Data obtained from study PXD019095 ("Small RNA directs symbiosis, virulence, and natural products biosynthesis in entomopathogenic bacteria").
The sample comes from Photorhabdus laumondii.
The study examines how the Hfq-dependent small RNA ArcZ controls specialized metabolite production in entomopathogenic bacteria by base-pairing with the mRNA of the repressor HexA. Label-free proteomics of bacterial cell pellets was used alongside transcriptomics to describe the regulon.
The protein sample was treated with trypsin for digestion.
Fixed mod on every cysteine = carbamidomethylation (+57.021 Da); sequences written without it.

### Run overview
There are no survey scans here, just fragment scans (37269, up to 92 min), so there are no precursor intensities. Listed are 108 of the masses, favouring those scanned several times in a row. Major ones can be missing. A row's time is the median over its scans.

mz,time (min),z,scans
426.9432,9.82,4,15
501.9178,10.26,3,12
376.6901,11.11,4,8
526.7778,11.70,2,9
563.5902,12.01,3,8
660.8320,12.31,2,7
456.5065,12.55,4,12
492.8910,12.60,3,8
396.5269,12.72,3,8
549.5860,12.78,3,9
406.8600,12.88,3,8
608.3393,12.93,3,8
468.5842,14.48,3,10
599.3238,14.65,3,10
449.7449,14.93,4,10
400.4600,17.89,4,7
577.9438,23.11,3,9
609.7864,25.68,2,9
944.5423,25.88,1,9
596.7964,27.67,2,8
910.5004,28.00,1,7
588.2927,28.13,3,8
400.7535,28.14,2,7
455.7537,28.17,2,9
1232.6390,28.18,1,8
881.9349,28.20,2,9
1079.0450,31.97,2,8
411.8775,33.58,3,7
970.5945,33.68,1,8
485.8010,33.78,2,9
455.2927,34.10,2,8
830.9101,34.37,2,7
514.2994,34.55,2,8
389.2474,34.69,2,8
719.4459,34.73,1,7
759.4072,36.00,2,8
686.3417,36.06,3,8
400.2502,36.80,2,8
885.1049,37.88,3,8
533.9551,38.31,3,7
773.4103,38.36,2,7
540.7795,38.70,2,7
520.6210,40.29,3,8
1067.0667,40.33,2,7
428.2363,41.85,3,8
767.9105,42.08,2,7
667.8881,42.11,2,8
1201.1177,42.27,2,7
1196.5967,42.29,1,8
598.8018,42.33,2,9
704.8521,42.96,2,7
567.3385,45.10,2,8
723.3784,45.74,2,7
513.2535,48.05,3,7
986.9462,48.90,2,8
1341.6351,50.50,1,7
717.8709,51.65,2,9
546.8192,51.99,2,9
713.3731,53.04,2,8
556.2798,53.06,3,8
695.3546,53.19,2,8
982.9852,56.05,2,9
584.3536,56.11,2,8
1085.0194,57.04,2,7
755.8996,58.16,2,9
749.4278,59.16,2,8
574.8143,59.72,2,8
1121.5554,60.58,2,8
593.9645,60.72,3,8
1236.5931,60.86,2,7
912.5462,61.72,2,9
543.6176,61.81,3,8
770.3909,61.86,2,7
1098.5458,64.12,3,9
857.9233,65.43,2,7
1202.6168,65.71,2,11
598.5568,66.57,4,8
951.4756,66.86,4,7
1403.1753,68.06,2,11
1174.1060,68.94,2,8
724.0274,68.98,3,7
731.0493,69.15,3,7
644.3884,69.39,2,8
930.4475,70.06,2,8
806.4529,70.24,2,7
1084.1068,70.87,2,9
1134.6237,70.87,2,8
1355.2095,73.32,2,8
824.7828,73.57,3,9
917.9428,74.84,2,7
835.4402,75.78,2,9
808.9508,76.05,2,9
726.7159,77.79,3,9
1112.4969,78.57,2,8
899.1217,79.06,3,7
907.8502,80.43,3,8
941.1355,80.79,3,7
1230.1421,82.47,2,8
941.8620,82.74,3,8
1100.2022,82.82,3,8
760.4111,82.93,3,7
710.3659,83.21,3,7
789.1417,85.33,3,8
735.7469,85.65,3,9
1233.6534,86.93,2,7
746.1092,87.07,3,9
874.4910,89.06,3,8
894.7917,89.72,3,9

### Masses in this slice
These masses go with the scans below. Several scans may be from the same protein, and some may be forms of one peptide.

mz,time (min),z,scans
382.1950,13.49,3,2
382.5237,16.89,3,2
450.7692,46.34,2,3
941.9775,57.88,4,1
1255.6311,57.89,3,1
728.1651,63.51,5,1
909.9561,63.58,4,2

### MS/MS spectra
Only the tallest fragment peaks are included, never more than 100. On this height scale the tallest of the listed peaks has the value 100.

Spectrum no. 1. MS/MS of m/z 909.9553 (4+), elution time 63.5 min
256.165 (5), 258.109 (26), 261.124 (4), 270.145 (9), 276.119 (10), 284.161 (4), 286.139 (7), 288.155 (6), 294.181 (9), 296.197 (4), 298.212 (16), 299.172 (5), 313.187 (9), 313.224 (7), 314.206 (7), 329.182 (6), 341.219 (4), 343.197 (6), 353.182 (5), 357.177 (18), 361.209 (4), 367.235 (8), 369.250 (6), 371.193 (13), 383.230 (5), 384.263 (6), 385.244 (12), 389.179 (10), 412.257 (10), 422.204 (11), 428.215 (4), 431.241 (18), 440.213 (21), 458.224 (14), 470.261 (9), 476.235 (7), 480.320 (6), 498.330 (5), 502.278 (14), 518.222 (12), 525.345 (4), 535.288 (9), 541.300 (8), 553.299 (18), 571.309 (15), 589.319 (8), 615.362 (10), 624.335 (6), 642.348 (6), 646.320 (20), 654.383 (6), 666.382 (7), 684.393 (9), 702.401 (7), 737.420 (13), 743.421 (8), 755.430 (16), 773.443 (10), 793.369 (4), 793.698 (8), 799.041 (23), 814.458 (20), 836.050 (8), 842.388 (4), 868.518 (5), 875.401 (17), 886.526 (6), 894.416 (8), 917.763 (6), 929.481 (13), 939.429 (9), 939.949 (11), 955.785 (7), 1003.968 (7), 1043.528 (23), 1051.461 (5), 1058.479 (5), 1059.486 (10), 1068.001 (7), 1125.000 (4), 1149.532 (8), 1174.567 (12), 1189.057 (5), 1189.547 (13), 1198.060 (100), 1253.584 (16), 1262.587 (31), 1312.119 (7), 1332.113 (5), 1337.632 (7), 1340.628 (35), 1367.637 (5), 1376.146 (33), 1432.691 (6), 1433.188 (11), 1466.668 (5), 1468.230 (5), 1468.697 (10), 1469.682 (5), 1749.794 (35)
Interpreted peaks: y2 +FK 294.181, y3 +H 431.241, y4 +A 502.278, y5 +L 615.362, y6 +Q 743.421, y7 +A 814.458, y8 +D 929.481, y9 +N 1043.528, y10 +M 1174.567, y11 +Y 1337.632, y12 +E 1466.668, y15 +PGE 1749.794, y15^2+ 875.401, y17^2+ +EK 1003.968, y18^2+ +Q 1068.001, y19^2+ +Y 1149.532, y20^2+ +P 1198.060, y20^3+ 799.041, y21^2+ +E 1262.587, y22^2+ +V 1312.119, y23^2+ +G 1340.628, y24^2+ +A 1376.146, y24^3+ 917.763, y25^2+ +I 1432.691, b3 +TSS 276.119, b5 +LS 476.235, b6 +I 589.319, b7 +L 702.401, b8 +A 773.443, b9 +I 886.526, y18-17^2+ 1059.486, y20-18^2+ 1189.057, y20-17^2+ 1189.547, y21-18^2+ 1253.584, y23-17^2+ 1332.113, y24-17^2+ 1367.637, b3-18 258.109, b4-18 371.193, b5-18 458.224, b6-18 571.309, b7-18 684.393, b8-18 755.430, b9-18 868.518, internal-AIA 256.165, internal-PY 261.124, internal-SSL-18 270.145, internal-GVE 286.139, internal-SSL 288.155, internal-LSI-18 296.197, internal-ILA 298.212, internal-AQL 313.187, internal-LSI 314.206, internal-IAGV 341.219, internal-AGVE 357.177, internal-LAIA 369.250, internal-SILA 385.244, internal-PYQ 389.179, internal-DAQL 428.215, internal-EPYQ 518.222, internal-PYQEK 646.320, y25^2+ isotope 1433.188
Suggested sequence: TSSLSILAIAGVEPYQEKPGEEYMNDAQLAHFK (99%)

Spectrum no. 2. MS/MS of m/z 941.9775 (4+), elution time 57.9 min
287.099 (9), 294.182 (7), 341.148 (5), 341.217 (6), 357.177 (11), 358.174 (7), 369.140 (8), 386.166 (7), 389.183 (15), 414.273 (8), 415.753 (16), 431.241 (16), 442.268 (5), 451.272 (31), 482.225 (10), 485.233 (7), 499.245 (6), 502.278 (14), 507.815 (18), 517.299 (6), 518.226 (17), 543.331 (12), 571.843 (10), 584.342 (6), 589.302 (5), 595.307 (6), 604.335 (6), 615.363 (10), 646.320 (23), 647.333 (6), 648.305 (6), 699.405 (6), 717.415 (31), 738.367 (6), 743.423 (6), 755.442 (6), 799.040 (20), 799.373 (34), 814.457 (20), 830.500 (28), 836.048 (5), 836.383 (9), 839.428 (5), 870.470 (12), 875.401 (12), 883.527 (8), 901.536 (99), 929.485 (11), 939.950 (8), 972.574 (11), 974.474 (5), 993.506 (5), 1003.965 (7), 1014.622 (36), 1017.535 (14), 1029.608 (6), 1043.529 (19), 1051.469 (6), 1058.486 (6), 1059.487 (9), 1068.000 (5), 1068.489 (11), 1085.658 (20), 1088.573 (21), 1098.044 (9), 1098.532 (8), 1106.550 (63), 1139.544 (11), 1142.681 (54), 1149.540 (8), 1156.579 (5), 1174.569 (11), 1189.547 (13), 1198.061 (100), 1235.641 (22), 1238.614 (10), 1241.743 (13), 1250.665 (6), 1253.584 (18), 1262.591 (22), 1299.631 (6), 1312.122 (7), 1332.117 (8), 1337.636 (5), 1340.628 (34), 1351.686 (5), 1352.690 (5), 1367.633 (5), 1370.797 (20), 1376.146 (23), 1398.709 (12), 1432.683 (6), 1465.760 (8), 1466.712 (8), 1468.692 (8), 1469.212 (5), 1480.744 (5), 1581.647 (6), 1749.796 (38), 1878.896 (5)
Compared with scan 1, the neutral mass is about 128.09 Da heavier. Recurring here: that scan's y19^2+, y20^2+, y20^3+, y21^2+, y22^2+, y23^2+, y24^2+ and y25^2+. Shifted by that mass: that scan's b5 to 604.335 (b6 here), b6 to 717.415 (b7 here), b7 to 830.500 (b8 here), b8 to 901.536 (b9 here), b9 to 1014.622 (b10 here).
Interpreted peaks: y2 +FK 294.182, y3 +H 431.241, y4 +A 502.278, y5 +L 615.363, y6 +Q 743.423, y7 +A 814.457, y8 +D 929.485, y9 +N 1043.529, y10 +M 1174.569, y11 +Y 1337.636, y15 1749.796, y15^2+ 875.401, y17^2+ +EK 1003.965, y18^2+ +Q 1068.000, y19^2+ +Y 1149.540, y20^2+ +P 1198.061, y20^3+ 799.040, y21^2+ +E 1262.591, y22^2+ +V 1312.122, y23^2+ +G 1340.628, y24^2+ +A 1376.146, y25^2+ +I 1432.683, b5 517.299, b6 +S 604.335, b7 +I 717.415, b8 +L 830.500, b8^2+ 415.753, b9 +A 901.536, b9^2+ 451.272, b10 +I 1014.622, b10^2+ 507.815, b11 +A 1085.658, b11^2+ 543.331, b12 +G 1142.681, b12^2+ 571.843, b13 +V 1241.743, b14 +E 1370.797, y18-17^2+ 1059.487, y20-17^2+ 1189.547, y21-18^2+ 1253.584, y23-17^2+ 1332.117, y24-17^2+ 1367.633, b7-18 699.405, b9-18 883.527, b9-18^2+ 442.268, b25-18^2+ 1352.690, internal-IAGV 341.217, internal-AGVE 357.177, internal-PYQ 389.183, internal-EPYQ 518.226, internal-PYQEK 646.320, internal-PYQEK isotope 647.333, y20^3+ isotope 799.373, y18^2+ isotope 1068.489
Suggested sequence: KTSSLSILAIAGVEPYQEKPGEEYMNDAQLAHFK (99%)

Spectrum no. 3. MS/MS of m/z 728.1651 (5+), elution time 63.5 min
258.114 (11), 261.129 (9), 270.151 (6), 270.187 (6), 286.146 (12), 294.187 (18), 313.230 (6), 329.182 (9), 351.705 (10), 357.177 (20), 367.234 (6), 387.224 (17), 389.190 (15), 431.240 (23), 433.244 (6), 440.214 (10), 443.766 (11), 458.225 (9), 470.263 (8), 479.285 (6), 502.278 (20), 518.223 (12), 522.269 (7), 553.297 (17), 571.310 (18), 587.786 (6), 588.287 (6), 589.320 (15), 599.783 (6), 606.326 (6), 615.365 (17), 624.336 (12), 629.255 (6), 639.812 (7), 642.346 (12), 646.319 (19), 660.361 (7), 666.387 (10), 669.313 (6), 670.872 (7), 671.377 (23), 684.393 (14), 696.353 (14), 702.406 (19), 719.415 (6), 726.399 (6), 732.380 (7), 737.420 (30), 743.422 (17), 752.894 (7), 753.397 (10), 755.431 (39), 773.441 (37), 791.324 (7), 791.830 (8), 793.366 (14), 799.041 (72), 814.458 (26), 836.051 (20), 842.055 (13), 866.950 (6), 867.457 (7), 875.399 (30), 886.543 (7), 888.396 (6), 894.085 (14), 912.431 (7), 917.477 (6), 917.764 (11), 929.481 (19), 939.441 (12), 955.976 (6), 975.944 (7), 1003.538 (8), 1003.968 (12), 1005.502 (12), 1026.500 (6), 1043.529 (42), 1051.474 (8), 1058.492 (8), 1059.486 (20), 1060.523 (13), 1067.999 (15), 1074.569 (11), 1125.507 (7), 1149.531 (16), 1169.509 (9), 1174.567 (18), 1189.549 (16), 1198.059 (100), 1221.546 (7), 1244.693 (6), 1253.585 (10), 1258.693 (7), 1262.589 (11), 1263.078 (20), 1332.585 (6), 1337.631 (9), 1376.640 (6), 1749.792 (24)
The same neutral mass as scan 1, in a different charge state and at about the same time. Shared peaks include that scan's y15^2+, y17^2+, y18^2+, y19^2+, y20^2+, y20^3+, y21^2+ and y24^3+.
Interpreted peaks: y3 +HFK 431.240, y4 +A 502.278, y5 +L 615.365, y6 +Q 743.422, y7 +A 814.458, y8 +D 929.481, y9 +N 1043.529, y9^2+ 522.269, y10 +M 1174.567, y10^2+ 587.786, y11 +Y 1337.631, y15 1749.792, y15^2+ 875.399, y16^2+ +K 939.441, y17^2+ +E 1003.968, y18^2+ +Q 1067.999, y19^2+ +Y 1149.531, y20^2+ +P 1198.059, y20^3+ 799.041, y21^2+ +E 1262.589, y21^3+ 842.055, y23^3+ +GV 894.085, y24^3+ +A 917.764, b6 589.320, b7 +L 702.406, b8 +A 773.441, y6-17 726.399, y9-17 1026.500, y18-17^2+ 1059.486, y20-17^2+ 1189.549, y21-18^2+ 1253.585, b5-18 458.225, b6-18 571.310, b7-18 684.393, b8-18 755.431, internal-AGVE 357.177, internal-EPYQ 518.223, internal-PYQEK 646.319, y10^2+ isotope 588.287, y21^2+ isotope 1263.078
Suggested sequence: TSSLSILAIAGVEPYQEKPGEEYMNDAQLAHFK (99%)

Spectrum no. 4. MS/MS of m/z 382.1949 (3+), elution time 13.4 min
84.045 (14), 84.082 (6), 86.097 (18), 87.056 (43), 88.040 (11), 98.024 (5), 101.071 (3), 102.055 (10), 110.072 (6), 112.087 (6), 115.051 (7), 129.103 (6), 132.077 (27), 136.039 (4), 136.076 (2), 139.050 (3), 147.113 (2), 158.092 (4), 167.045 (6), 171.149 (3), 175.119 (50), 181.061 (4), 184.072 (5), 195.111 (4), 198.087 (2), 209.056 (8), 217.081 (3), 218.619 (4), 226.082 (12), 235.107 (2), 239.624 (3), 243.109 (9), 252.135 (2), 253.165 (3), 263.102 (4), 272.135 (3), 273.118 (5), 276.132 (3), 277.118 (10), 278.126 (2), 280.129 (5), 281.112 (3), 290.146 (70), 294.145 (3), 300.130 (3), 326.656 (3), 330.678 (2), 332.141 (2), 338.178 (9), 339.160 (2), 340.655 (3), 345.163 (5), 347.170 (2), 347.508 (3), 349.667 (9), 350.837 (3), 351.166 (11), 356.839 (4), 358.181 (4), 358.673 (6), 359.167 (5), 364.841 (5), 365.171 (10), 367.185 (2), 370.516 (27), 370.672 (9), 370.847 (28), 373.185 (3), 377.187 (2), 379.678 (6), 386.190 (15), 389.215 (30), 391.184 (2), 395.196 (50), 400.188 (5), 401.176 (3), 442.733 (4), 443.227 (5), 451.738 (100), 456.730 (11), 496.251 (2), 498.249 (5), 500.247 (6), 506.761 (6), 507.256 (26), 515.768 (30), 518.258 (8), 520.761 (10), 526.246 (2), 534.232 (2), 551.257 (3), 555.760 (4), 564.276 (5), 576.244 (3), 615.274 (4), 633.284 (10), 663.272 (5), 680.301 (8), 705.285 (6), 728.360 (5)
Interpreted peaks: y1 +R 175.119, y2 +D 290.146, y3 +V 389.215, y3^2+ 195.111, y4 +E 518.258, y5 +D 633.284, y6^2+ +R 395.196, y7^2+ +L 451.738, y8^2+ +Q 515.768, b2 +NQ 243.109, y1-17 158.092, y2-18 272.135, y2-17 273.118, y4-18 500.247, y5-18 615.274, y6-18^2+ 386.190, y7-18^2+ 442.733, y7-17^2+ 443.227, y8-18^2+ 506.761, y8-17^2+ 507.256, b2-17 226.082, a1 87.056, internal-RDE 401.176, imm E-18 84.045, imm L/I 86.097, imm D 88.040, imm Q 101.071, imm E 102.055, imm R-17 112.087
Suggested sequence: NQLRDEVDR (99%)

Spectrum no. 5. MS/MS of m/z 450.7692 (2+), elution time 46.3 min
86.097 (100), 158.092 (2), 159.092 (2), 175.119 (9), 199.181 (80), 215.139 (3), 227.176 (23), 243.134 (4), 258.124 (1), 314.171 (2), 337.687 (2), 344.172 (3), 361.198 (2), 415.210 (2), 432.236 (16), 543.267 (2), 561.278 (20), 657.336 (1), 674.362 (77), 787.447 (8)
Interpreted peaks: y1 +R 175.119, y2 +W 361.198, y3 +A 432.236, y4 +E 561.278, y5 +L 674.362, y5^2+ 337.687, y6 +I 787.447, b2 +LI 227.176, y1-17 158.092, y2-17 344.172, y3-17 415.210, y4-18 543.267, y5-17 657.336, a2 199.181, internal-LE-28 215.139, internal-LE 243.134, internal-AW 258.124, internal-LEA 314.171, imm L/I 86.097, imm W 159.092
Suggested sequence: LILEAWR (99%)

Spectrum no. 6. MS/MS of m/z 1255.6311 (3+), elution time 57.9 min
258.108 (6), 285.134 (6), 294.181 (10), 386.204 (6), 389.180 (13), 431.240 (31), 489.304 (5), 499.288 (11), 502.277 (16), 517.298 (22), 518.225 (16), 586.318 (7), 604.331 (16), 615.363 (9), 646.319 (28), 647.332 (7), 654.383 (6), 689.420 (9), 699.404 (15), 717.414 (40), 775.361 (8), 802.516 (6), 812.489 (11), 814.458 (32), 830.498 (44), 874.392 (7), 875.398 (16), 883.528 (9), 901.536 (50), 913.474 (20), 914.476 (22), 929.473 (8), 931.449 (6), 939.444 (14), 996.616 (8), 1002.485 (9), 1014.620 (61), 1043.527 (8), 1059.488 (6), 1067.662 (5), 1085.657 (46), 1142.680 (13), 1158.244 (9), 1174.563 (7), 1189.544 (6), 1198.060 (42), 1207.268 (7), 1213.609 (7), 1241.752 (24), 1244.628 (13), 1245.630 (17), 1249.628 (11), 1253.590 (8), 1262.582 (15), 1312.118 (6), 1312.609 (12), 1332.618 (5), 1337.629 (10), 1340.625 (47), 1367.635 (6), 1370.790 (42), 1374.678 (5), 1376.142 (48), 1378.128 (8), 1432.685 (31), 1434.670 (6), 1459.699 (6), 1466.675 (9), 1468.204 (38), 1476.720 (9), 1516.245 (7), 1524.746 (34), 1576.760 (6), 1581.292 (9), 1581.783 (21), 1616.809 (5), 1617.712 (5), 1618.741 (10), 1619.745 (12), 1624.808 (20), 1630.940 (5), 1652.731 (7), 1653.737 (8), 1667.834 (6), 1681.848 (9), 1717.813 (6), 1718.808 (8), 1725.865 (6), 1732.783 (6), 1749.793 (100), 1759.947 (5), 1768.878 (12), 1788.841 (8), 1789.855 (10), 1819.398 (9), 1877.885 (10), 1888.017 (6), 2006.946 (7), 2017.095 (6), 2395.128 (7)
Same neutral mass as scan 2, in a different charge state and at about the same time. Recurring here: scan 2's y15, y15^2+, y20^2+, y21^2+, y22^2+, y23^2+, y24^2+ and y25^2+.
Interpreted peaks: y2 +FK 294.181, y3 +H 431.240, y4 +A 502.277, y5 +L 615.363, y7 +AQ 814.458, y9 +ND 1043.527, y10 +M 1174.563, y11 +Y 1337.629, y12 +E 1466.675, y14 +GE 1652.731, y15 +P 1749.793, y15^2+ 875.398, y16 +K 1877.885, y16^2+ 939.444, y17 +E 2006.946, y20 +PYQ 2395.128, y20^2+ 1198.060, y21^2+ +E 1262.582, y22^2+ +V 1312.118, y23^2+ +G 1340.625, y24^2+ +A 1376.142, y25^2+ +I 1432.685, y26^2+ +A 1468.204, y27^2+ +L 1524.746, y28^2+ +I 1581.292, y29^2+ +S 1624.808, b5 517.298, b6 +S 604.331, b7 +I 717.414, b8 +L 830.498, b9 +A 901.536, b10 +I 1014.620, b11 +A 1085.657, b12 +G 1142.680, b13 +V 1241.752, b14 +E 1370.790, b18 1888.017, b31^2+ 1667.834, y15-17 1732.783, y18-17^2+ 1059.488, y20-17^2+ 1189.544, y24-17^2+ 1367.635, y26-17^2+ 1459.699, y27-17^2+ 1516.245, b4-18 386.204, b5-18 499.288, b6-18 586.318, b7-18 699.404, b8-18 812.489, b9-18 883.528, b10-18 996.616, a5 489.304, a7 689.420, precursor-18^3+ 1249.628, internal-QE 258.108, internal-HF 285.134, internal-PYQ 389.180, internal-EPYQ 518.225, internal-PYQEK 646.319, internal-PYQEK isotope 647.332, y22^2+ isotope 1312.609, y28^2+ isotope 1581.783, y14 isotope 1653.737
Suggested sequence: KTSSLSILAIAGVEPYQEKPGEEYMNDAQLAHFK (98%)

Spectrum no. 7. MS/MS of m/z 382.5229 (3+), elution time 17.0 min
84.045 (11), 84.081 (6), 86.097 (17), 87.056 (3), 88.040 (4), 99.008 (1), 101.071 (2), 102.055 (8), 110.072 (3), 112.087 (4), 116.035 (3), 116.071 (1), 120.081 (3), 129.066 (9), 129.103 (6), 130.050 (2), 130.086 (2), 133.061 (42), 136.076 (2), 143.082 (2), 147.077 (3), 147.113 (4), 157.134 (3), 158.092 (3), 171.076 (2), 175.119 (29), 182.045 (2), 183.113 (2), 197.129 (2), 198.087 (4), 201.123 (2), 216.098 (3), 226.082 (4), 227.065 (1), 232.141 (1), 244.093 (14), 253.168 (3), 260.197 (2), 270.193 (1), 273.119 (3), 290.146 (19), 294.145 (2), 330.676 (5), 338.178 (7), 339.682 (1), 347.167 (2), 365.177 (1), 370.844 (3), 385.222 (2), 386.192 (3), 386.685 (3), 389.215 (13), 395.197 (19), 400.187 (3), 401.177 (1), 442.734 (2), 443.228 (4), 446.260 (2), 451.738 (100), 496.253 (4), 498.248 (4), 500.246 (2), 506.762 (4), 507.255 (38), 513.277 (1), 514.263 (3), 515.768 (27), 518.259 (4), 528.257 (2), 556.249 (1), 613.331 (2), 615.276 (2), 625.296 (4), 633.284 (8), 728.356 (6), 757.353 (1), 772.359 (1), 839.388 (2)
Against scan 4, this peptide measures about 0.98 Da heavier. Recurring here: that scan's y1, y2, y3, y4, y5, y6^2+, y7^2+ and y8^2+. Shifted by that mass: that scan's b2 to 244.093.
Interpreted peaks: y1 +R 175.119, y2 +D 290.146, y3 +V 389.215, y4 +E 518.259, y5 +D 633.284, y6^2+ +R 395.197, y7^2+ +L 451.738, y8^2+ +Q 515.768, b2 +N(deam)Q 244.093, b4 +LR 513.277, b6 +DE 757.353, y1-17 158.092, y2-17 273.119, y4-18 500.246, y5-18 615.276, y6-17 772.359, y6-18^2+ 386.192, y6-17^2+ 386.685, y7-18^2+ 442.734, y7-17^2+ 443.228, y8-18^2+ 506.762, y8-17^2+ 507.255, b2-18 226.082, b2-17 227.065, b4-17 496.253, b7-17 839.388, a1 88.040, a2 216.098, internal-LR 270.193, internal-LRD 385.222, internal-RDE 401.177, internal-LRDE 514.263, imm E-18 84.045, imm L/I 86.097, imm Q 101.071, imm E 102.055, imm R-17 112.087
Suggested sequence: N(deam)QLRDEVDR (90%)

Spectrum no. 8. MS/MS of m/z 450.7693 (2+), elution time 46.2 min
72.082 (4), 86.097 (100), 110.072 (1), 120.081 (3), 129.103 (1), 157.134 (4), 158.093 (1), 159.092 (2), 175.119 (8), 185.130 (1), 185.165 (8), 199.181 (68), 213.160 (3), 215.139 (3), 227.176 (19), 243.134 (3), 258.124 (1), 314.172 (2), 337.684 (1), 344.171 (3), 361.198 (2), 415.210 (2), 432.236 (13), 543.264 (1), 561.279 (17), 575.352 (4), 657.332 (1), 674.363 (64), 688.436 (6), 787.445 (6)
Same precursor as scan 5 and at about the same time. Shared peaks include scan 5's b2, y1, y2, y3, y4, y5, y5^2+ and y6.
Interpreted peaks: y1 +R 175.119, y2 +W 361.198, y3 +A 432.236, y4 +E 561.279, y5 +L 674.363, y5^2+ 337.684, y6 +I 787.445, b2 +LI 227.176, y1-17 158.093, y2-17 344.171, y3-17 415.210, y4-18 543.264, y5-17 657.332, a2 199.181, internal-LE-28 215.139, internal-LE 243.134, internal-AW 258.124, internal-LEA 314.172, imm L/I 86.097, imm W 159.092
Suggested sequence: LILEAWR (99%)

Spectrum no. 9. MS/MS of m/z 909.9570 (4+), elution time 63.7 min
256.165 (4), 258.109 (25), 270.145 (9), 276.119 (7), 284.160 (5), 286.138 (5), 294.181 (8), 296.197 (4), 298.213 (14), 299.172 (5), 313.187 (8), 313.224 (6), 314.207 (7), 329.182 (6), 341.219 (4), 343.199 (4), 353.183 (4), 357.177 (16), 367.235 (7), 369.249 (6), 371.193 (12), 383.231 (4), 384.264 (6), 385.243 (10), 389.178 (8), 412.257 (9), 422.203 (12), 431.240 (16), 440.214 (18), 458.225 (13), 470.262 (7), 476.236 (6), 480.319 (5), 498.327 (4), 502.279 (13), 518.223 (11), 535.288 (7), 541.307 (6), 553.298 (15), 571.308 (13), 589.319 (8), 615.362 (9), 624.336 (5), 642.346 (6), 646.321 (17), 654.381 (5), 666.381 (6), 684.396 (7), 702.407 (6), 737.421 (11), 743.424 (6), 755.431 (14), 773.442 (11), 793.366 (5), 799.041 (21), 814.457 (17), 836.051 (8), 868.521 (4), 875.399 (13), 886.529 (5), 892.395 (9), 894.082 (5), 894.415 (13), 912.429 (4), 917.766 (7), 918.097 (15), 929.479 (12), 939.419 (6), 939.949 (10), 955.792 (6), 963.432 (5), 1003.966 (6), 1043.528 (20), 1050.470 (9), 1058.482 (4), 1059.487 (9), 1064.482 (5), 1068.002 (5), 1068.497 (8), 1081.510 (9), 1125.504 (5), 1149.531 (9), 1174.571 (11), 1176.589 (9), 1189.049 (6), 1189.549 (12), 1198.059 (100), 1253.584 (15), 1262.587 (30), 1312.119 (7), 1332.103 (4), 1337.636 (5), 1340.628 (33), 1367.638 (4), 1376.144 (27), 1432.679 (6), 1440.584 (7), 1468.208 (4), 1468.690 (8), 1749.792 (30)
The same precursor as scan 1 and at about the same time. The peaks in common include that scan's y20^2+, y20^3+, y21^2+, y22^2+, y23^2+, y24^2+, y24^3+ and y25^2+.
Interpreted peaks: y2 +FK 294.181, y3 +H 431.240, y4 +A 502.279, y5 +L 615.362, y6 +Q 743.424, y7 +A 814.457, y8 +D 929.479, y9 +N 1043.528, y10 +M 1174.571, y11 +Y 1337.636, y15 1749.792, y15^2+ 875.399, y17^2+ +EK 1003.966, y18^2+ +Q 1068.002, y19^2+ +Y 1149.531, y20^2+ +P 1198.059, y20^3+ 799.041, y21^2+ +E 1262.587, y22^2+ +V 1312.119, y23^2+ +G 1340.628, y23^3+ 894.082, y24^2+ +A 1376.144, y24^3+ 917.766, y25^2+ +I 1432.679, y26^2+ +A 1468.208, b3 +TSS 276.119, b5 +LS 476.236, b6 +I 589.319, b7 +L 702.407, b8 +A 773.442, b9 +I 886.529, y18-17^2+ 1059.487, y20-18^2+ 1189.049, y20-17^2+ 1189.549, y21-18^2+ 1253.584, y23-17^2+ 1332.103, y24-17^2+ 1367.638, b3-18 258.109, b4-18 371.193, b5-18 458.225, b6-18 571.308, b7-18 684.396, b8-18 755.431, b9-18 868.521, internal-AIA 256.165, internal-GVE 286.138, internal-LSI-18 296.197, internal-ILA 298.213, internal-AQL 313.187, internal-LSI 314.207, internal-IAGV 341.219, internal-AGVE 357.177, internal-LAIA 369.249, internal-SILA 385.243, internal-PYQ 389.178, internal-EPYQ 518.223, internal-PYQEK 646.321, y23^3+ isotope 894.415, y24^3+ isotope 918.097, y18^2+ isotope 1068.497, y26^2+ isotope 1468.690
Suggested sequence: TSSLSILAIAGVEPYQEKPGEEYMNDAQLAHFK (99%)

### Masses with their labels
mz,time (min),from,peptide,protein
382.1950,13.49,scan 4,NQLRDEVDR,dksA
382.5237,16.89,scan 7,N(deam)QLRDEVDR,dksA
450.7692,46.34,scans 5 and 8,LILEAWR,dksA
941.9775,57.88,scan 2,KTSSLSILAIAGVEPYQEKPGEEYMNDAQLAHFK,dksA
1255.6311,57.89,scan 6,KTSSLSILAIAGVEPYQEKPGEEYMNDAQLAHFK,dksA
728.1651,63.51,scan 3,TSSLSILAIAGVEPYQEKPGEEYMNDAQLAHFK,dksA
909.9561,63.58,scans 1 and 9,TSSLSILAIAGVEPYQEKPGEEYMNDAQLAHFK,dksA

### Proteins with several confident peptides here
- Scans 1, 2, 3, 4, 5, 6, 7, 8 and 9: 4 peptides of RNA polymerase-binding transcription factor DksA (dksA, A0A6L9JXM0). These scans cover residues 8-57 of its 151 residues.